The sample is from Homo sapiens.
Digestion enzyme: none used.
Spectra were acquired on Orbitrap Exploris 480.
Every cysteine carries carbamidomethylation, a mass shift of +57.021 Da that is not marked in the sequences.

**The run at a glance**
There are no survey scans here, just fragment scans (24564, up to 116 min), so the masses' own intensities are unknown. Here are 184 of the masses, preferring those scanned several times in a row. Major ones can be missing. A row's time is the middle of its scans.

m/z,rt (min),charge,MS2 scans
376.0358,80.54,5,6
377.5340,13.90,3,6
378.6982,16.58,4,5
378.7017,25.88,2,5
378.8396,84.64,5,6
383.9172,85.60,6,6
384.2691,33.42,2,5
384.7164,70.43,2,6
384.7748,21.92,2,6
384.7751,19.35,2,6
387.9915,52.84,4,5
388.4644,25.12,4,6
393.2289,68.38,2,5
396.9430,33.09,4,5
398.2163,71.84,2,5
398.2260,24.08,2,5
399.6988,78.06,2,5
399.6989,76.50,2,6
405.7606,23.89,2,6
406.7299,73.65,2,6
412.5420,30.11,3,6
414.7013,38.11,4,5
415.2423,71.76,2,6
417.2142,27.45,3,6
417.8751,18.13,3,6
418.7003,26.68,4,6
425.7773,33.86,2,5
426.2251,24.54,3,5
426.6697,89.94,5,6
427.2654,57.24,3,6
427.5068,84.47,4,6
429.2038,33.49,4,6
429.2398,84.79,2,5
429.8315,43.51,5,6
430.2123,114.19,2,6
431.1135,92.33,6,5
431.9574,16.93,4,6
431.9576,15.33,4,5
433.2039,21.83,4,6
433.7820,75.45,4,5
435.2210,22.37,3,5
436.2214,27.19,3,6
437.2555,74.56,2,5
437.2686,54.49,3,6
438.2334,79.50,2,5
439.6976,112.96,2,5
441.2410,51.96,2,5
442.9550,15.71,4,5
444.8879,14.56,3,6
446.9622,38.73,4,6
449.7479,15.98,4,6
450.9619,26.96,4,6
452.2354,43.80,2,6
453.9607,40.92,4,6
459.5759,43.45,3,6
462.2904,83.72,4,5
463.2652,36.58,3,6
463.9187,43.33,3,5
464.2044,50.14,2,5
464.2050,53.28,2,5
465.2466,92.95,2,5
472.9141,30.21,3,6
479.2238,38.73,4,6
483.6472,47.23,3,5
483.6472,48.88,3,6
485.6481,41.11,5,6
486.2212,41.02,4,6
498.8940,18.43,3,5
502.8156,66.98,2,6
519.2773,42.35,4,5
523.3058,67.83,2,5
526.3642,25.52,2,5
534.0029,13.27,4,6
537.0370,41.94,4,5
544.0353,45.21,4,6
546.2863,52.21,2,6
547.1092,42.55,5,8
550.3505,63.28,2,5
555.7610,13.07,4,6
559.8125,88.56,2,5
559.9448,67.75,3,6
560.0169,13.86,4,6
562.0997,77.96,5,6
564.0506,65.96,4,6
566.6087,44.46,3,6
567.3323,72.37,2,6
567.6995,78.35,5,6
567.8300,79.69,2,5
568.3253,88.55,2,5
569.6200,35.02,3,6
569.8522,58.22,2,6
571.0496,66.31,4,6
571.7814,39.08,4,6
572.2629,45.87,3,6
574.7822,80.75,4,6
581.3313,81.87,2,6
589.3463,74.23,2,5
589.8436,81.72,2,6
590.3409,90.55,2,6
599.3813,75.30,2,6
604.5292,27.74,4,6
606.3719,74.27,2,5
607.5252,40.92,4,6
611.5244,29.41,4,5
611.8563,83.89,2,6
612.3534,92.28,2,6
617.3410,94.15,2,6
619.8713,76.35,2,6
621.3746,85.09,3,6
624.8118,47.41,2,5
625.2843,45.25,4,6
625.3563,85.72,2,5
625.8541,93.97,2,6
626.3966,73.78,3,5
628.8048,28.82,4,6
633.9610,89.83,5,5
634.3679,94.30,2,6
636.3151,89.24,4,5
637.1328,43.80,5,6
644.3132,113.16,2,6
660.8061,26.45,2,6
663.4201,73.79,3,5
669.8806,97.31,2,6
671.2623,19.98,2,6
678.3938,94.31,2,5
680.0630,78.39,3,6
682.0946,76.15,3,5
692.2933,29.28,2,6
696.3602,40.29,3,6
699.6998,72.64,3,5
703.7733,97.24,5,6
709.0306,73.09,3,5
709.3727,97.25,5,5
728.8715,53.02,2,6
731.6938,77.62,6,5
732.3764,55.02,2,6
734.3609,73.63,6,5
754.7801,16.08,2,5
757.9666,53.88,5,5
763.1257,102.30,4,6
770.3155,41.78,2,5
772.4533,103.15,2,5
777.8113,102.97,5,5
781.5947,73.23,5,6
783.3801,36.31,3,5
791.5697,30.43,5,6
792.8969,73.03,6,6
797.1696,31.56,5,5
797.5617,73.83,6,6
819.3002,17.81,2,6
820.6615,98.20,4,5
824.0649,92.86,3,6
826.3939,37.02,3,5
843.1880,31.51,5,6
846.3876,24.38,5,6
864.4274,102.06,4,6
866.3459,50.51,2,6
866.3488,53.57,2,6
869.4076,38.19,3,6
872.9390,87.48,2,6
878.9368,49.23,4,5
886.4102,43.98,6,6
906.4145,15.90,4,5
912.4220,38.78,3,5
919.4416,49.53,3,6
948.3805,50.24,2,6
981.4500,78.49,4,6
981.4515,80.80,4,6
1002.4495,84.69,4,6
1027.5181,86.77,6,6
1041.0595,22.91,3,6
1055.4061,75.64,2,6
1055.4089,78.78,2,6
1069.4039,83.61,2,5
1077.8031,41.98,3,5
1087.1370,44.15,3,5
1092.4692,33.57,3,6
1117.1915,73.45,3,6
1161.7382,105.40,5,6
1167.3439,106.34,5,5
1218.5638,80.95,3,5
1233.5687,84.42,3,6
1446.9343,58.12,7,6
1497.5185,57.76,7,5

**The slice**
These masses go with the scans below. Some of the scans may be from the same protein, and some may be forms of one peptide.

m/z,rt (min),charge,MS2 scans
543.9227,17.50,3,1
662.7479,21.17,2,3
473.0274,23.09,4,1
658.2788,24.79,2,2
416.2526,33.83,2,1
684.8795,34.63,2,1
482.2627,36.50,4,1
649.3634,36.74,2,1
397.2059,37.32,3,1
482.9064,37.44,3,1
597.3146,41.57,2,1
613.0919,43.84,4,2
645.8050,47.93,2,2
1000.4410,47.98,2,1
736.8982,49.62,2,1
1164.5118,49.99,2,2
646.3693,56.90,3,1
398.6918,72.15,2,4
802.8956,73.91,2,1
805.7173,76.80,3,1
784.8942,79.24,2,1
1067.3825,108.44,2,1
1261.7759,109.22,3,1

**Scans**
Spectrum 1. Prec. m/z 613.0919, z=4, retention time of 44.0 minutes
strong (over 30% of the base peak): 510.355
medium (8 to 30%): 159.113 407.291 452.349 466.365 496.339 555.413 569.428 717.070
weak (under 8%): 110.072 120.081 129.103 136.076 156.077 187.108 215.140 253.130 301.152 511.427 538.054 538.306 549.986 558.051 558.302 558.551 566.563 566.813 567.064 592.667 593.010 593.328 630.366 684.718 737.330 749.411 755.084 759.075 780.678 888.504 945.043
First choice: SVNPYLQGQRLDNVVAKKSVPH
Match probability: 0.90
Competing matches: none
Source protein: Neuroendocrine protein 7B2 (SCG5, P05408)
Ions assigned: 156.077 y(1); 253.130 y(2); 549.986 y(15)^3; 888.504 y(16)^2; 592.667 y(16)^3; 945.043 y(17)^2; 630.366 y(17)^3; 684.718 y(18)^3; 717.070 y(19)^3; 538.054 y(19)^4; 755.084 y(20)^3; 566.563 y(20)^4; 187.108 b(2); 301.152 b(3); 159.113 a(2); 110.072 Imm-H; 136.076 Imm-Y; 538.306 y(19)^4 iso1; 566.813 y(20)^4 iso1; 567.064 y(20)^4 iso2

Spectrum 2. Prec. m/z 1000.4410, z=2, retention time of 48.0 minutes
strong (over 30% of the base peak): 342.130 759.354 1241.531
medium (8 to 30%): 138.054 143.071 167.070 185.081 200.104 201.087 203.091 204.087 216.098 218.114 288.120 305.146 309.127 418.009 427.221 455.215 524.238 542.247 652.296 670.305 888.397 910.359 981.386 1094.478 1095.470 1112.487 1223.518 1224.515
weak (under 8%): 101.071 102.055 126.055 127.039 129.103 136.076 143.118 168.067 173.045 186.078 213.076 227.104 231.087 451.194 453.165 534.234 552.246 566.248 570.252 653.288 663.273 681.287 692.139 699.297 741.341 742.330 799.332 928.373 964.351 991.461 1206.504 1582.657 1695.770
First choice: EPNQTENDALEPEDLSQA
Match probability: 0.99
Competing matches: none
Source protein: Somatostatin (SST, P61278)
Ions assigned: 218.114 y(2); 305.146 y(3); 759.354 y(7); 888.397 y(8); 227.104 b(2); 570.252 b(5); 699.297 b(6); 928.373 b(8); 1112.487 b(10); 1241.531 b(11); 1582.657 b(14); 200.104 y(2)-H2O; 201.087 y(2)-NH3; 288.120 y(3)-NH3; 741.341 y(7)-H2O; 742.330 y(7)-NH3; 451.194 b(4)-H2O; 552.246 b(5)-H2O; 681.287 b(6)-H2O; 910.359 b(8)-H2O; 981.386 b(9)-H2O; 1094.478 b(10)-H2O; 1095.470 b(10)-NH3; 1223.518 b(11)-H2O; 1224.515 b(11)-NH3; 102.055 a(1); 216.098 internal SQ; 342.130 internal PED; 455.215 internal PEDL; 542.247 internal PEDLS; 670.305 internal PEDLSQ; 101.071 Imm-Q

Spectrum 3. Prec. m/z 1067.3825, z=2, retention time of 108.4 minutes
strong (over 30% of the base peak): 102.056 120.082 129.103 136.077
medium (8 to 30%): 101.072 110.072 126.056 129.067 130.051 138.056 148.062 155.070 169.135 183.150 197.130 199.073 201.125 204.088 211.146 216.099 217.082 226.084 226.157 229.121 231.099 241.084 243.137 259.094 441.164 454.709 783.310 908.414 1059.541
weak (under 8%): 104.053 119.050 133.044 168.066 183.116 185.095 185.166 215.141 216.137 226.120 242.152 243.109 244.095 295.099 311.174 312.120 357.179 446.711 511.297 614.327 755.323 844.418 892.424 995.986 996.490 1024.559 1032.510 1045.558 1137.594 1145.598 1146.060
First choice: unidentified

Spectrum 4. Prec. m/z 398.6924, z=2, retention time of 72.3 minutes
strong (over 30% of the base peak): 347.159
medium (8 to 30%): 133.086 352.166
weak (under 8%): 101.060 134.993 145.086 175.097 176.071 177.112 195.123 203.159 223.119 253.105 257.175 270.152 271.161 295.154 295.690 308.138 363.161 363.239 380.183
First choice: no reliable match

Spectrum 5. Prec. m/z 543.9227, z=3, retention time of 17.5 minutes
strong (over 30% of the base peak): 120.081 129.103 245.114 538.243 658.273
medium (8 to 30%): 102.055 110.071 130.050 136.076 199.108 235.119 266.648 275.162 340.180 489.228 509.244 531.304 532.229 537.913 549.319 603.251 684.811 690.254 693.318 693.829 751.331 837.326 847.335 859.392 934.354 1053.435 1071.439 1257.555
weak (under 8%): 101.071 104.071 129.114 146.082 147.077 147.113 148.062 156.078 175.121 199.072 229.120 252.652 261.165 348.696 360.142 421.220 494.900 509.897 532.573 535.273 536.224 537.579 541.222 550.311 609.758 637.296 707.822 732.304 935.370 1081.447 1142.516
First choice: KSVPHFSDEDKDPE
Match probability: 0.99
Competing matches: none
Source protein: Neuroendocrine protein 7B2 (SCG5, P05408)
Ions assigned: 148.062 y(1); 245.114 y(2); 360.142 y(3); 603.251 y(5); 732.304 y(6); 847.335 y(7); 934.354 y(8); 1081.447 y(9); 541.222 y(9)^2; 609.758 y(10)^2; 658.273 y(11)^2; 707.822 y(12)^2; 751.331 y(13)^2; 549.319 b(5); 275.162 b(5)^2; 348.696 b(6)^2; 1142.516 b(10); 693.318 b(12)^2; 130.050 y(1)-H2O; 199.108 b(2)-NH3; 531.304 b(5)-H2O; 266.648 b(5)-NH3^2; 340.180 b(6)-NH3^2; 684.811 b(12)-NH3^2; 537.913 prec-H2O^3; 538.243 prec-NH3^3; 235.119 internal PH; 421.220 internal SVPH; 102.055 Imm-E; 110.071 Imm-H; 120.081 Imm-F

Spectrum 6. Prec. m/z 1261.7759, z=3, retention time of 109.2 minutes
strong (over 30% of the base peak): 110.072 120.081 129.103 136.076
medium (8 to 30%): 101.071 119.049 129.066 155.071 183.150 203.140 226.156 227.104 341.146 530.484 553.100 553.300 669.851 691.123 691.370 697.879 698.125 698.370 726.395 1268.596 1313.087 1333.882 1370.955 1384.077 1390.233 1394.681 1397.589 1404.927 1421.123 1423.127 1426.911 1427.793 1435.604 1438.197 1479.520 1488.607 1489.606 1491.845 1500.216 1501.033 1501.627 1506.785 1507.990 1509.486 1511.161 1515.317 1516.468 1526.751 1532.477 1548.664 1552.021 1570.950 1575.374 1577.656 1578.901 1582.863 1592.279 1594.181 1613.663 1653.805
First choice: unassigned

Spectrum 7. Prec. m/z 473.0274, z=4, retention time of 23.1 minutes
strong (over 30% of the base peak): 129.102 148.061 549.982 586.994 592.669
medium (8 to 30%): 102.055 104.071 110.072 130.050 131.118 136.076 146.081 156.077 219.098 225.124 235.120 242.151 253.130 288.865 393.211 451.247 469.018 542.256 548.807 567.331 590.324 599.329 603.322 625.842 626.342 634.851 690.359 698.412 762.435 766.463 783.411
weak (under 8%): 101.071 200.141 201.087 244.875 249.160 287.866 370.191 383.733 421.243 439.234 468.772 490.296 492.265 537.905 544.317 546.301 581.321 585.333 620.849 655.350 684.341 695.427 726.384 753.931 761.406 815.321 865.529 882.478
Compared with scan 1, the neutral mass is about 560.26 Da lighter. Recurring here: that scan's y(1), y(2), y(15)^3 and y(16)^3.
First choice: LQGQRLDNVVAKKSVPH
Match probability: 0.99
Competing matches: none
Source protein: Neuroendocrine protein 7B2 (SCG5, P05408)
Ions assigned: 156.077 y(1); 253.130 y(2); 439.234 y(4); 567.331 y(5); 695.427 y(6); 766.463 y(7); 383.733 y(7)^2; 865.529 y(8); 549.982 y(15)^3; 592.669 y(16)^3; 242.151 b(2); 235.120 y(2)-H2O; 225.124 b(2)-NH3; 468.772 prec-NH3^4; 101.071 Imm-Q; 110.072 Imm-H

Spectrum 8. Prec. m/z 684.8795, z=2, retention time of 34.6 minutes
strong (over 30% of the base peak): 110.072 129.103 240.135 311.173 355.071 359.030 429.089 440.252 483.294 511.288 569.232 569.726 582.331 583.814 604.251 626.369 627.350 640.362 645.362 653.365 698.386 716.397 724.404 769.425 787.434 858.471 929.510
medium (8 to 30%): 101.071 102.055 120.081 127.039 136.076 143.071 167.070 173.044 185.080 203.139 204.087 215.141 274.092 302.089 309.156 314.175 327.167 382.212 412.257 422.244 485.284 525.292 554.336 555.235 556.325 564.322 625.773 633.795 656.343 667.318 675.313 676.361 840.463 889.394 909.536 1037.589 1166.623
First choice: (-17.03)-QKSLAAAAGKQELA
Match probability: 0.99
Competing matches: none
Source protein: Somatostatin (SST, P61278)
Ions assigned: 203.139 y(2); 645.362 y(6); 716.397 y(7); 787.434 y(8); 858.471 y(9); 929.510 y(10); 240.135 b(2); 327.167 b(3); 440.252 b(4); 511.288 b(5); 582.331 b(6); 653.365 b(7); 724.404 b(8); 1037.589 b(11); 1166.623 b(12); 583.814 b(12)^2; 640.362 b(13)^2; 314.175 y(3)-H2O; 627.350 y(6)-H2O; 698.386 y(7)-H2O; 769.425 y(8)-H2O; 840.463 y(9)-H2O; 309.156 b(3)-H2O; 422.244 b(4)-H2O; 564.322 b(6)-H2O; 382.212 b(9)-H2O^2; 412.257 a(4); 483.294 a(5); 554.336 a(6); 676.361 prec-NH3^2; 101.071 Imm-Q; 102.055 Imm-E

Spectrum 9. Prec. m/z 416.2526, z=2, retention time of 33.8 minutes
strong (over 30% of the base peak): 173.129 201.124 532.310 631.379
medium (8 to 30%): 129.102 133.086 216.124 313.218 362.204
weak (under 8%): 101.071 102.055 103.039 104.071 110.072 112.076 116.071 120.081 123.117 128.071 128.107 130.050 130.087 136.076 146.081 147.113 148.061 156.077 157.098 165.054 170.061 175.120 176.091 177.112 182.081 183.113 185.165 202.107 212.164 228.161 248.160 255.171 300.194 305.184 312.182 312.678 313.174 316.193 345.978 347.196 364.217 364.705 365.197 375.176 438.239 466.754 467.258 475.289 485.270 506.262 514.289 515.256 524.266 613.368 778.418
First choice: SLVGLGGTK
Match probability: 0.98
Competing matches: none
Source protein: Keratin, type II cytoskeletal 2 epidermal (KRT2, P35908) (or a close relative), a common contaminant
Ions assigned: 147.113 y(1); 248.160 y(2); 305.184 y(3); 362.204 y(4); 475.289 y(5); 532.310 y(6); 631.379 y(7); 316.193 y(7)^2; 201.124 b(2); 300.194 b(3); 129.102 y(1)-H2O; 130.087 y(1)-NH3; 613.368 y(7)-H2O; 183.113 b(2)-H2O; 173.129 a(2); 157.098 internal VG

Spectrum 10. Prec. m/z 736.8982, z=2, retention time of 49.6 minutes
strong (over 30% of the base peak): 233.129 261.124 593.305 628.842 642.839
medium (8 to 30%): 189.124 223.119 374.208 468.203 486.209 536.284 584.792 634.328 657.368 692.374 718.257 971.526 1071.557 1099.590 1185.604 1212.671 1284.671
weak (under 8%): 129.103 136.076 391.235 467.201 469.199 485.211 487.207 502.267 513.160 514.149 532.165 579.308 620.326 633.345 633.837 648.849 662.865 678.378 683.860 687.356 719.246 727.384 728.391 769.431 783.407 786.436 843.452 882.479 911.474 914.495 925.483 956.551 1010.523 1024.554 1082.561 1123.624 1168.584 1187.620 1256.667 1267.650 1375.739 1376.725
First choice: PYLQGQRLDNVVA
Match probability: 0.99
Competing matches: none
Source protein: Neuroendocrine protein 7B2 (SCG5, P05408)
Ions assigned: 189.124 y(2); 971.526 y(9); 1099.590 y(10); 1212.671 y(11); 1375.739 y(12); 261.124 b(2); 374.208 b(3); 502.267 b(4); 843.452 b(7); 1071.557 b(9); 536.284 b(9)^2; 1185.604 b(10); 593.305 b(10)^2; 1284.671 b(11); 642.839 b(11)^2; 692.374 b(12)^2; 1082.561 y(10)-NH3; 1168.584 b(10)-NH3; 584.792 b(10)-NH3^2; 1267.650 b(11)-NH3; 633.837 b(11)-H2O^2; 634.328 b(11)-NH3^2; 683.860 b(12)-NH3^2; 233.129 a(2); 728.391 prec-NH3^2; 136.076 Imm-Y

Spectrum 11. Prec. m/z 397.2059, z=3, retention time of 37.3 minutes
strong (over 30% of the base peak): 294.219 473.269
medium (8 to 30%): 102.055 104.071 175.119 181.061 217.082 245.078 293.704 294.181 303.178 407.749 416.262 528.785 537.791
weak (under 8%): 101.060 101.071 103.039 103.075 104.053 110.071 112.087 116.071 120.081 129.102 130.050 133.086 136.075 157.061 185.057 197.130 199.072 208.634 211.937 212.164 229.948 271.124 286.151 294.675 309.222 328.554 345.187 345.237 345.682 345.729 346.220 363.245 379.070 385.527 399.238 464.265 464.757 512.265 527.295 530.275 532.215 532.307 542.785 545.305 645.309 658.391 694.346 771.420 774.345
First choice: DEMRLELQR
Match probability: 0.99
Competing matches: none
Source protein: Somatostatin (SST, P61278)
Ions assigned: 175.119 y(1); 303.178 y(2); 416.262 y(3); 208.634 y(3)^2; 545.305 y(4); 658.391 y(5); 407.749 y(6)^2; 473.269 y(7)^2; 537.791 y(8)^2; 245.078 b(2); 532.215 b(4); 645.309 b(5); 774.345 b(6); 286.151 y(2)-NH3; 399.238 y(3)-NH3; 527.295 y(4)-H2O; 464.265 y(7)-H2O^2; 464.757 y(7)-NH3^2; 528.785 y(8)-H2O^2; 217.082 a(2); 530.275 internal EMRL; 101.071 Imm-Q; 102.055 Imm-E; 104.053 Imm-M; 112.087 Imm-R-NH3

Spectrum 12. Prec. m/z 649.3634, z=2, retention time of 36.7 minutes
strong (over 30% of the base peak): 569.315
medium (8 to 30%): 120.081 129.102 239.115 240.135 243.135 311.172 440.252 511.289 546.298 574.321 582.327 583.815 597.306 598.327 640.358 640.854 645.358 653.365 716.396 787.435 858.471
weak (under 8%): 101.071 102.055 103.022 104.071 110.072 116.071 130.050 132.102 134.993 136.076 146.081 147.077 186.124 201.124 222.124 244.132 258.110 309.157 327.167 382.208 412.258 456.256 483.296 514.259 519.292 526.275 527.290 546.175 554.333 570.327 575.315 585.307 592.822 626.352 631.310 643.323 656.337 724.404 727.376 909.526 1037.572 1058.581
Compared with scan 8, the neutral mass is about 71.03 Da lighter. Shared peaks include that scan's b(3), b(4), b(5), b(6), b(7), b(8), b(11) and b(12)^2. Moved by the same mass: that scan's y(2) to 132.102 (y(1) here), y(6) to 574.321 (y(5) here), y(7) to 645.358 (y(6) here), y(8) to 716.396 (y(7) here), y(9) to 787.435 (y(8) here).
First choice: (-17.03)-QKSLAAAAGKQEL
Match probability: 0.99
Competing matches: none
Source protein: Somatostatin (SST, P61278)
Ions assigned: 132.102 y(1); 574.321 y(5); 645.358 y(6); 716.396 y(7); 787.435 y(8); 858.471 y(9); 1058.581 y(11); 240.135 b(2); 327.167 b(3); 440.252 b(4); 511.289 b(5); 582.327 b(6); 653.365 b(7); 724.404 b(8); 909.526 b(10); 1037.572 b(11); 519.292 b(11)^2; 583.815 b(12)^2; 243.135 y(2)-H2O; 222.124 b(2)-H2O; 309.157 b(3)-H2O; 382.208 b(9)-H2O^2; 412.258 a(4); 483.296 a(5); 554.333 a(6); 640.358 prec-H2O^2; 640.854 prec-NH3^2; 186.124 internal GK; 201.124 internal SL; 258.110 internal QE; 101.071 Imm-Q; 102.055 Imm-E

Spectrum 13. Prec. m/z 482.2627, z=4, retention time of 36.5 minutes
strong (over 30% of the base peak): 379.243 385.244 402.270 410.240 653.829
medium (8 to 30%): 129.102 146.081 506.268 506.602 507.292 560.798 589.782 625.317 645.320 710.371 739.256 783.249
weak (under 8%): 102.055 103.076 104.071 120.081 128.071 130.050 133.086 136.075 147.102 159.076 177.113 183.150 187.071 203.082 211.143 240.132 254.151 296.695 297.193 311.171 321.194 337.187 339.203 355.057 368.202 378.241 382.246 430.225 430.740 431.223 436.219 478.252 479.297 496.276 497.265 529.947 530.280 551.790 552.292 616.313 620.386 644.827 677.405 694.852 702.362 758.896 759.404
First choice: (-17.03)-QKVAPLGEEFREGARQK
Match probability: 0.99
Competing matches: none
Source protein: Apolipoprotein A-I (APOA1, P15497, Bos taurus), a common contaminant
Ions assigned: 496.276 y(8)^2; 560.798 y(9)^2; 625.317 y(10)^2; 653.829 y(11)^2; 436.219 y(11)^3; 710.371 y(12)^2; 758.896 y(13)^2; 506.268 y(13)^3; 529.947 y(14)^3; 240.132 b(2); 339.203 b(3); 410.240 b(4); 507.292 b(5); 254.151 b(5)^2; 677.405 b(7); 129.102 y(1)-H2O; 551.790 y(9)-H2O^2; 616.313 y(10)-H2O^2; 644.827 y(11)-H2O^2; 645.320 y(11)-NH3^2; 321.194 b(3)-H2O; 382.246 a(4); 479.297 a(5); 159.076 internal GE-CO; 183.150 internal PL-CO; 187.071 internal GE; 211.143 internal PL; 102.055 Imm-E; 120.081 Imm-F; 506.602 y(13)^3 iso1; 530.280 y(14)^3 iso1; 552.292 y(9)-H2O^2 iso1; 759.404 y(13)^2 iso1

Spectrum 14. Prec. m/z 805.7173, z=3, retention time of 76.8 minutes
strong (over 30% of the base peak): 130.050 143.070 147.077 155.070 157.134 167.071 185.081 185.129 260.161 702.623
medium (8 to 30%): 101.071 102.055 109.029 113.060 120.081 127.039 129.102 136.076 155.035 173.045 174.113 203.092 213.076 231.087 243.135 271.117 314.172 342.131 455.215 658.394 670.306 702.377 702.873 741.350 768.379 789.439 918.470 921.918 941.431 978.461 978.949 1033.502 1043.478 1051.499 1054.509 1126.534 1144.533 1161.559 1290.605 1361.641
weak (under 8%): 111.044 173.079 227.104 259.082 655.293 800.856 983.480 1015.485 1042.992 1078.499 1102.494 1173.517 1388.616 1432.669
First choice: ALEPEDLSQAAEQDEMRLELQ
Match probability: 0.99
Competing matches: none
Source protein: Somatostatin (SST, P61278)
Ions assigned: 147.077 y(1); 260.161 y(2); 658.394 y(5); 789.439 y(6); 918.470 y(7); 1033.502 y(8); 1161.559 y(9); 1290.605 y(10); 1361.641 y(11); 1432.669 y(12); 1051.499 y(18)^2; 185.129 b(2); 314.172 b(3); 655.293 b(6); 768.379 b(7); 983.480 b(9); 1054.509 b(10); 1078.499 b(19)^2; 130.050 y(1)-NH3; 243.135 y(2)-NH3; 1015.485 y(8)-H2O; 1144.533 y(9)-NH3; 1126.534 b(20)-NH3^2; 157.134 a(2); 227.104 internal EP; 342.131 internal PED; 455.215 internal PEDL; 670.306 internal PEDLSQ; 101.071 Imm-Q; 102.055 Imm-E

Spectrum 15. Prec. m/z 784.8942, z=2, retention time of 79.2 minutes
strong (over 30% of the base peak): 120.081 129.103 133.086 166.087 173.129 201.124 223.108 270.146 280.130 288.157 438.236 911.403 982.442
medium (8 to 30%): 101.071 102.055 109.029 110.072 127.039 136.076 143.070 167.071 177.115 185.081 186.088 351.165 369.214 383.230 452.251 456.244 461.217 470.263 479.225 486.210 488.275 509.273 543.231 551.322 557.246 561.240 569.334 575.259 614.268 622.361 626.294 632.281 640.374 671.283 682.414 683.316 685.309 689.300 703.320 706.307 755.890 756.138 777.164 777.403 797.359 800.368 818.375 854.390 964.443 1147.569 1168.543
First choice: SISISVAGGGGGFGAAGGF
Match probability: 0.99
Competing matches: none
Source protein: Keratin, type II cytoskeletal 2 epidermal (KRT2, P35908) (or a close relative), a common contaminant
Ions assigned: 166.087 y(1); 223.108 y(2); 280.130 y(3); 351.165 y(4); 479.225 y(6); 626.294 y(7); 683.316 y(8); 797.359 y(10); 854.390 y(11); 911.403 y(12); 982.442 y(13); 1168.543 y(15); 201.124 b(2); 288.157 b(3); 488.275 b(5); 1147.569 b(14); 270.146 b(3)-H2O; 383.230 b(4)-H2O; 470.263 b(5)-H2O; 569.334 b(6)-H2O; 640.374 b(7)-H2O; 173.129 a(2); 186.088 internal AGG; 120.081 Imm-F

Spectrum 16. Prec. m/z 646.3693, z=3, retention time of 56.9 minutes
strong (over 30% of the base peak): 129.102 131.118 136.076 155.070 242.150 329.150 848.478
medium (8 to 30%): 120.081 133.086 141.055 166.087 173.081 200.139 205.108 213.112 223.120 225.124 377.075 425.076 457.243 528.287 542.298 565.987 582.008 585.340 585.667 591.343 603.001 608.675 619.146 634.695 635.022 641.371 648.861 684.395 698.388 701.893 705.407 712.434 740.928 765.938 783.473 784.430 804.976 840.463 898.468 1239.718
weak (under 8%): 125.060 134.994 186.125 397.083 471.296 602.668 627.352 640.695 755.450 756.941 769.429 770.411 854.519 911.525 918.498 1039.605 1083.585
First choice: LQKSLAAAAGKQELAKYF
Match probability: 0.99
Competing matches: none
Source protein: Somatostatin (SST, P61278)
Ions assigned: 166.087 y(1); 329.150 y(2); 457.243 y(3); 528.287 y(4); 641.371 y(5); 770.411 y(6); 898.468 y(7); 1083.585 y(9); 542.298 y(9)^2; 784.430 y(15)^2; 848.478 y(16)^2; 565.987 y(16)^3; 608.675 y(17)^3; 242.150 b(2); 712.434 b(7); 783.473 b(8); 854.519 b(9); 911.525 b(10); 648.861 b(13)^2; 705.407 b(14)^2; 740.928 b(15)^2; 804.976 b(16)^2; 225.124 b(2)-NH3; 640.695 prec-NH3^3; 186.125 internal GK; 200.139 internal AK; 120.081 Imm-F; 136.076 Imm-Y

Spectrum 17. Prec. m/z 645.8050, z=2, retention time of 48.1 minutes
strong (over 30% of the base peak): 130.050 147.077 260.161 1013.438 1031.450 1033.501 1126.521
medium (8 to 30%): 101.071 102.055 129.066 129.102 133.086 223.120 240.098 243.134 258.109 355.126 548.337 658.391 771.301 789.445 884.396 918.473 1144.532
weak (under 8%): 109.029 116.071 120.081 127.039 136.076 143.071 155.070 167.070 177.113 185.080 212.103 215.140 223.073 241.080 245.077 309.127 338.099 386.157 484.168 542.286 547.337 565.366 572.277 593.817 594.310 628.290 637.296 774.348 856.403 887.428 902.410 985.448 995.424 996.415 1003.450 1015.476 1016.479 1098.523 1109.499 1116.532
Against scan 14, this peptide measures about 1124.53 Da lighter. Shared peaks include that scan's y(1), y(2), y(5), y(7) and y(8).
First choice: EQDEMRLELQ
Match probability: 0.99
Competing matches: none
Source protein: Somatostatin (SST, P61278)
Ions assigned: 147.077 y(1); 260.161 y(2); 658.391 y(5); 918.473 y(7); 1033.501 y(8); 258.109 b(2); 902.410 b(7); 1031.450 b(8); 1144.532 b(9); 129.066 y(1)-H2O; 130.050 y(1)-NH3; 243.134 y(2)-NH3; 1016.479 y(8)-NH3; 572.277 y(9)-H2O^2; 240.098 b(2)-H2O; 241.080 b(2)-NH3; 355.126 b(3)-H2O; 484.168 b(4)-H2O; 386.157 b(6)-H2O^2; 884.396 b(7)-H2O; 1013.438 b(8)-H2O; 1126.521 b(9)-H2O; 102.055 a(1); 1003.450 a(8); 1116.532 a(9); 637.296 prec-NH3^2; 245.077 internal DE; 101.071 Imm-Q

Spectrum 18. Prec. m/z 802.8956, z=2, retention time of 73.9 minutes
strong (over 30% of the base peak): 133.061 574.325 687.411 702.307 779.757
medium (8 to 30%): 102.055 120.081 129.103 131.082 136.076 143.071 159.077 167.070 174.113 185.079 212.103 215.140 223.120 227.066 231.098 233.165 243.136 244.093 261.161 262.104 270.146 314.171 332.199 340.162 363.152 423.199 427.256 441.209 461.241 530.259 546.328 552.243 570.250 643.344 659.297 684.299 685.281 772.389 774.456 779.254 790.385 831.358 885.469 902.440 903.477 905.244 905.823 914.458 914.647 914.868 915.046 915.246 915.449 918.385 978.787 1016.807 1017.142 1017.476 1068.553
First choice: FLAELLSEPNQTEN
Match probability: 0.99
Competing matches: none
Source protein: Somatostatin (SST, P61278)
Ions assigned: 133.061 y(1); 262.104 y(2); 363.152 y(3); 702.307 y(6); 831.358 y(7); 918.385 y(8); 261.161 b(2); 332.199 b(3); 461.241 b(4); 574.325 b(5); 687.411 b(6); 903.477 b(8); 244.093 y(2)-H2O; 684.299 y(6)-H2O; 685.281 y(6)-NH3; 885.469 b(8)-H2O; 233.165 a(2); 546.328 a(5); 314.171 internal LAE; 340.162 internal PNQ; 427.256 internal LAEL; 441.209 internal PNQT; 570.250 internal PNQTE; 102.055 Imm-E; 120.081 Imm-F

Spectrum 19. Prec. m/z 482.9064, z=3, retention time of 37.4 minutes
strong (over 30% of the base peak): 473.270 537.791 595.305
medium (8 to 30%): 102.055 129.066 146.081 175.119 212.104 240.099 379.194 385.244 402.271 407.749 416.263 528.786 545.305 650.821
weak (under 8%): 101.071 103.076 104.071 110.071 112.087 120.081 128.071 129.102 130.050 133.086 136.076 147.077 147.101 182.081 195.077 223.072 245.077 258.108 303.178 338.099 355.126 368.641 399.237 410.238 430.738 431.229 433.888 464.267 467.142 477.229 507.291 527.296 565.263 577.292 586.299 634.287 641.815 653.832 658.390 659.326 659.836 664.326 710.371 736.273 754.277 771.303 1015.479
Relative to scan 17, the neutral mass is about 156.10 Da heavier. Shared peaks include scan 17's b(2). Shifted by that mass: scan 17's y(1) to 303.178 (y(2) here), y(2) to 416.263 (y(3) here).
First choice: EQDEMRLELQR
Match probability: 0.99
Competing matches: none
Source protein: Somatostatin (SST, P61278)
Ions assigned: 175.119 y(1); 303.178 y(2); 416.263 y(3); 545.305 y(4); 658.390 y(5); 407.749 y(6)^2; 473.270 y(7)^2; 537.791 y(8)^2; 595.305 y(9)^2; 258.108 b(2); 399.237 y(3)-NH3; 527.296 y(4)-H2O; 464.267 y(7)-H2O^2; 528.786 y(8)-H2O^2; 586.299 y(9)-H2O^2; 650.821 y(10)-NH3^2; 240.099 b(2)-H2O; 355.126 b(3)-H2O; 102.055 a(1); 477.229 prec-NH3^3; 245.077 internal DE; 101.071 Imm-Q; 112.087 Imm-R-NH3

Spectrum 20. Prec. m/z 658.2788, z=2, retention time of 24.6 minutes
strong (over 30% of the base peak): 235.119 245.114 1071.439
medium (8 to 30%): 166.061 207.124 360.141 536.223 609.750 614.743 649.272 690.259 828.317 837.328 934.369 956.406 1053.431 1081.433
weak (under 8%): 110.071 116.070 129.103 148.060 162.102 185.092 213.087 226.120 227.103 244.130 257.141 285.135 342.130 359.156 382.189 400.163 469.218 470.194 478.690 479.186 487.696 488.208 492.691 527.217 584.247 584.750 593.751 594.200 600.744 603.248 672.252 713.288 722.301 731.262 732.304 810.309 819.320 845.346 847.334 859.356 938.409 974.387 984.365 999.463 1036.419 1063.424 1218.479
Compared with scan 5, the neutral mass is about 314.20 Da lighter. Recurring here: that scan's y(1), y(2), y(3), y(6), y(7), y(8), y(9) and y(10)^2. Moved by the same mass, divided by the ion's charge: scan 5's b(5) to 235.119 (b(2) here), b(10) to 828.317 (b(7) here), b(12)^2 to 536.223 (b(9)^2 here).
First choice: PHFSDEDKDPE
Match probability: 0.99
Competing matches: none
Source protein: Neuroendocrine protein 7B2 (SCG5, P05408)
Ions assigned: 148.060 y(1); 245.114 y(2); 360.141 y(3); 732.304 y(6); 847.334 y(7); 934.369 y(8); 1081.433 y(9); 609.750 y(10)^2; 235.119 b(2); 382.189 b(3); 469.218 b(4); 584.247 b(5); 713.288 b(6); 828.317 b(7); 956.406 b(8); 1071.439 b(9); 536.223 b(9)^2; 584.750 b(10)^2; 227.103 y(2)-H2O; 342.130 y(3)-H2O; 1063.424 y(9)-H2O; 600.744 y(10)-H2O^2; 810.309 b(7)-H2O; 938.409 b(8)-H2O; 470.194 b(8)-NH3^2; 1053.431 b(9)-H2O; 527.217 b(9)-H2O^2; 207.124 a(2); 649.272 prec-H2O^2; 185.092 internal DP-CO; 213.087 internal DP; 244.130 internal DK; 257.141 internal HF-CO; 285.135 internal HF; 359.156 internal DKD; 110.071 Imm-H

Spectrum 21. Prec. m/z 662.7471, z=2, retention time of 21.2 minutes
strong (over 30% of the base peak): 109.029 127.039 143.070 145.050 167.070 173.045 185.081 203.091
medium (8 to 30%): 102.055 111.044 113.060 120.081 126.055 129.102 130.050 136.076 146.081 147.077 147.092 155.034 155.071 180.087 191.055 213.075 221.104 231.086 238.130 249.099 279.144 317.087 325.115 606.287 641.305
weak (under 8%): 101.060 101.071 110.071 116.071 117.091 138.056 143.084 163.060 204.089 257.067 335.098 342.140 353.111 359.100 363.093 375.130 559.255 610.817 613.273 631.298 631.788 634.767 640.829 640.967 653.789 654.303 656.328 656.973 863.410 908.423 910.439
First choice: unassigned

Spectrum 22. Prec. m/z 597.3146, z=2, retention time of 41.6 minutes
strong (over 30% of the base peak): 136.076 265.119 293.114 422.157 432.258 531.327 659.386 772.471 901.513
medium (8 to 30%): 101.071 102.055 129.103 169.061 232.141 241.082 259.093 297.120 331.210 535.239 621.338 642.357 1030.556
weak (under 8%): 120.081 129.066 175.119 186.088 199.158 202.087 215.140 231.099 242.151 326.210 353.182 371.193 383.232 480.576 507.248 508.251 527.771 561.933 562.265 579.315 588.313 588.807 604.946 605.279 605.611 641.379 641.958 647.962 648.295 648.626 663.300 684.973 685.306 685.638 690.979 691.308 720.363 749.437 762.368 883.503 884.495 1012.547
First choice: YEELQVTVGR
Match probability: 0.99
Competing matches: none
Source protein: Keratin, type II cytoskeletal 2 epidermal (KRT2, P35908) (or a close relative), a common contaminant
Ions assigned: 175.119 y(1); 232.141 y(2); 331.210 y(3); 432.258 y(4); 531.327 y(5); 659.386 y(6); 772.471 y(7); 901.513 y(8); 1030.556 y(9); 293.114 b(2); 422.157 b(3); 535.239 b(4); 663.300 b(5); 762.368 b(6); 641.379 y(6)-H2O; 642.357 y(6)-NH3; 883.503 y(8)-H2O; 1012.547 y(9)-H2O; 265.119 a(2); 507.248 a(4); 588.313 prec-H2O^2; 231.099 internal EE-CO; 241.082 internal EE-H2O; 242.151 internal LQ; 259.093 internal EE; 353.182 internal ELQ-H2O; 371.193 internal ELQ; 101.071 Imm-Q; 102.055 Imm-E; 136.076 Imm-Y

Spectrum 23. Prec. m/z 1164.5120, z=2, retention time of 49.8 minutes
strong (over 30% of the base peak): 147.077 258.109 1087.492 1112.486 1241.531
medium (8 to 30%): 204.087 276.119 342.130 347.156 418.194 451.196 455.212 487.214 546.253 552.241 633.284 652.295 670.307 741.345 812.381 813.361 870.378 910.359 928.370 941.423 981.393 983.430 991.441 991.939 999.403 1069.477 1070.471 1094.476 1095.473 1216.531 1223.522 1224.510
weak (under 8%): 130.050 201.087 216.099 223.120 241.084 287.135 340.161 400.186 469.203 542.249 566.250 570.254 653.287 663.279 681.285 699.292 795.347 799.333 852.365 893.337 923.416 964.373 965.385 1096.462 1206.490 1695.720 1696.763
Against scan 2, the neutral mass is about 328.14 Da heavier. Shared peaks include scan 2's b(5), b(6), b(8), b(10) and b(11). Moved by the same mass: that scan's y(2) to 546.253 (y(5) here), y(3) to 633.284 (y(6) here), y(7) to 1087.492 (y(10) here), y(8) to 1216.531 (y(11) here).
First choice: EPNQTENDALEPEDLSQAAEQ
Match probability: 0.99
Competing matches: none
Source protein: Somatostatin (SST, P61278)
Ions assigned: 147.077 y(1); 276.119 y(2); 347.156 y(3); 418.194 y(4); 546.253 y(5); 633.284 y(6); 1087.492 y(10); 1216.531 y(11); 469.203 b(4); 570.254 b(5); 699.292 b(6); 928.370 b(8); 999.403 b(9); 1112.486 b(10); 1241.531 b(11); 130.050 y(1)-NH3; 258.109 y(2)-H2O; 400.186 y(4)-H2O; 1069.477 y(10)-H2O; 1070.471 y(10)-NH3; 451.196 b(4)-H2O; 552.241 b(5)-H2O; 681.285 b(6)-H2O; 910.359 b(8)-H2O; 981.393 b(9)-H2O; 1094.476 b(10)-H2O; 1223.522 b(11)-H2O; 1224.510 b(11)-NH3; 201.087 internal AE; 216.099 internal SQ; 287.135 internal SQA; 340.161 internal PNQ; 342.130 internal PED; 455.212 internal PEDL; 542.249 internal PEDLS; 670.307 internal PEDLSQ; 1095.473 b(10)-H2O iso1

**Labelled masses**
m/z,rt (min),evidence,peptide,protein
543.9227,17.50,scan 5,KSVPHFSDEDKDPE,SCG5
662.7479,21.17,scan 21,unassigned,-
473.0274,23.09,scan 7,LQGQRLDNVVAKKSVPH,SCG5
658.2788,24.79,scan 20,PHFSDEDKDPE,SCG5
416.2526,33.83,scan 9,SLVGLGGTK,"KRT2 (or a close relative), a contaminant"
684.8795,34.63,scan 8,(-17.03)-QKSLAAAAGKQELA,SST
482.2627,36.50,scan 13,(-17.03)-QKVAPLGEEFREGARQK,"APOA1 of Bos taurus, a contaminant"
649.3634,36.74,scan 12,(-17.03)-QKSLAAAAGKQEL,SST
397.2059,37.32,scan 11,DEMRLELQR,SST
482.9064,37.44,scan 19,EQDEMRLELQR,SST
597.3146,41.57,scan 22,YEELQVTVGR,"KRT2 (or a close relative), a contaminant"
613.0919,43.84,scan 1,SVNPYLQGQRLDNVVAKKSVPH,SCG5
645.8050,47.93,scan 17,EQDEMRLELQ,SST
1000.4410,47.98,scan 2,EPNQTENDALEPEDLSQA,SST
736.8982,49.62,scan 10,PYLQGQRLDNVVA,SCG5
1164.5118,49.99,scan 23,EPNQTENDALEPEDLSQAAEQ,SST
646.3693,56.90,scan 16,LQKSLAAAAGKQELAKYF,SST
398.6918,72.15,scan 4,unassigned,-
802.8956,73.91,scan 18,FLAELLSEPNQTEN,SST
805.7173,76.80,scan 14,ALEPEDLSQAAEQDEMRLELQ,SST
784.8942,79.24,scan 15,SISISVAGGGGGFGAAGGF,"KRT2 (or a close relative), a contaminant"
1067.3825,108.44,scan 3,unassigned,-
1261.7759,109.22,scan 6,unassigned,-

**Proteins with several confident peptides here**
- Scans 1, 5, 7, 10 and 20: 5 peptides of Neuroendocrine protein 7B2 (SCG5, P05408). These scans cover residues 182-212 of its 212 residues.
- Scans 2, 8, 11, 12, 14, 16, 17, 18, 19 and 23: 10 peptides of Somatostatin (SST, P61278). These scans cover residues 35-88 of its 116 residues.
- Scans 9, 15 and 22: 3 peptides of Keratin, type II cytoskeletal 2 epidermal (KRT2, P35908), a common contaminant. These scans cover residues 62-89 and 375-384 of its 639 residues.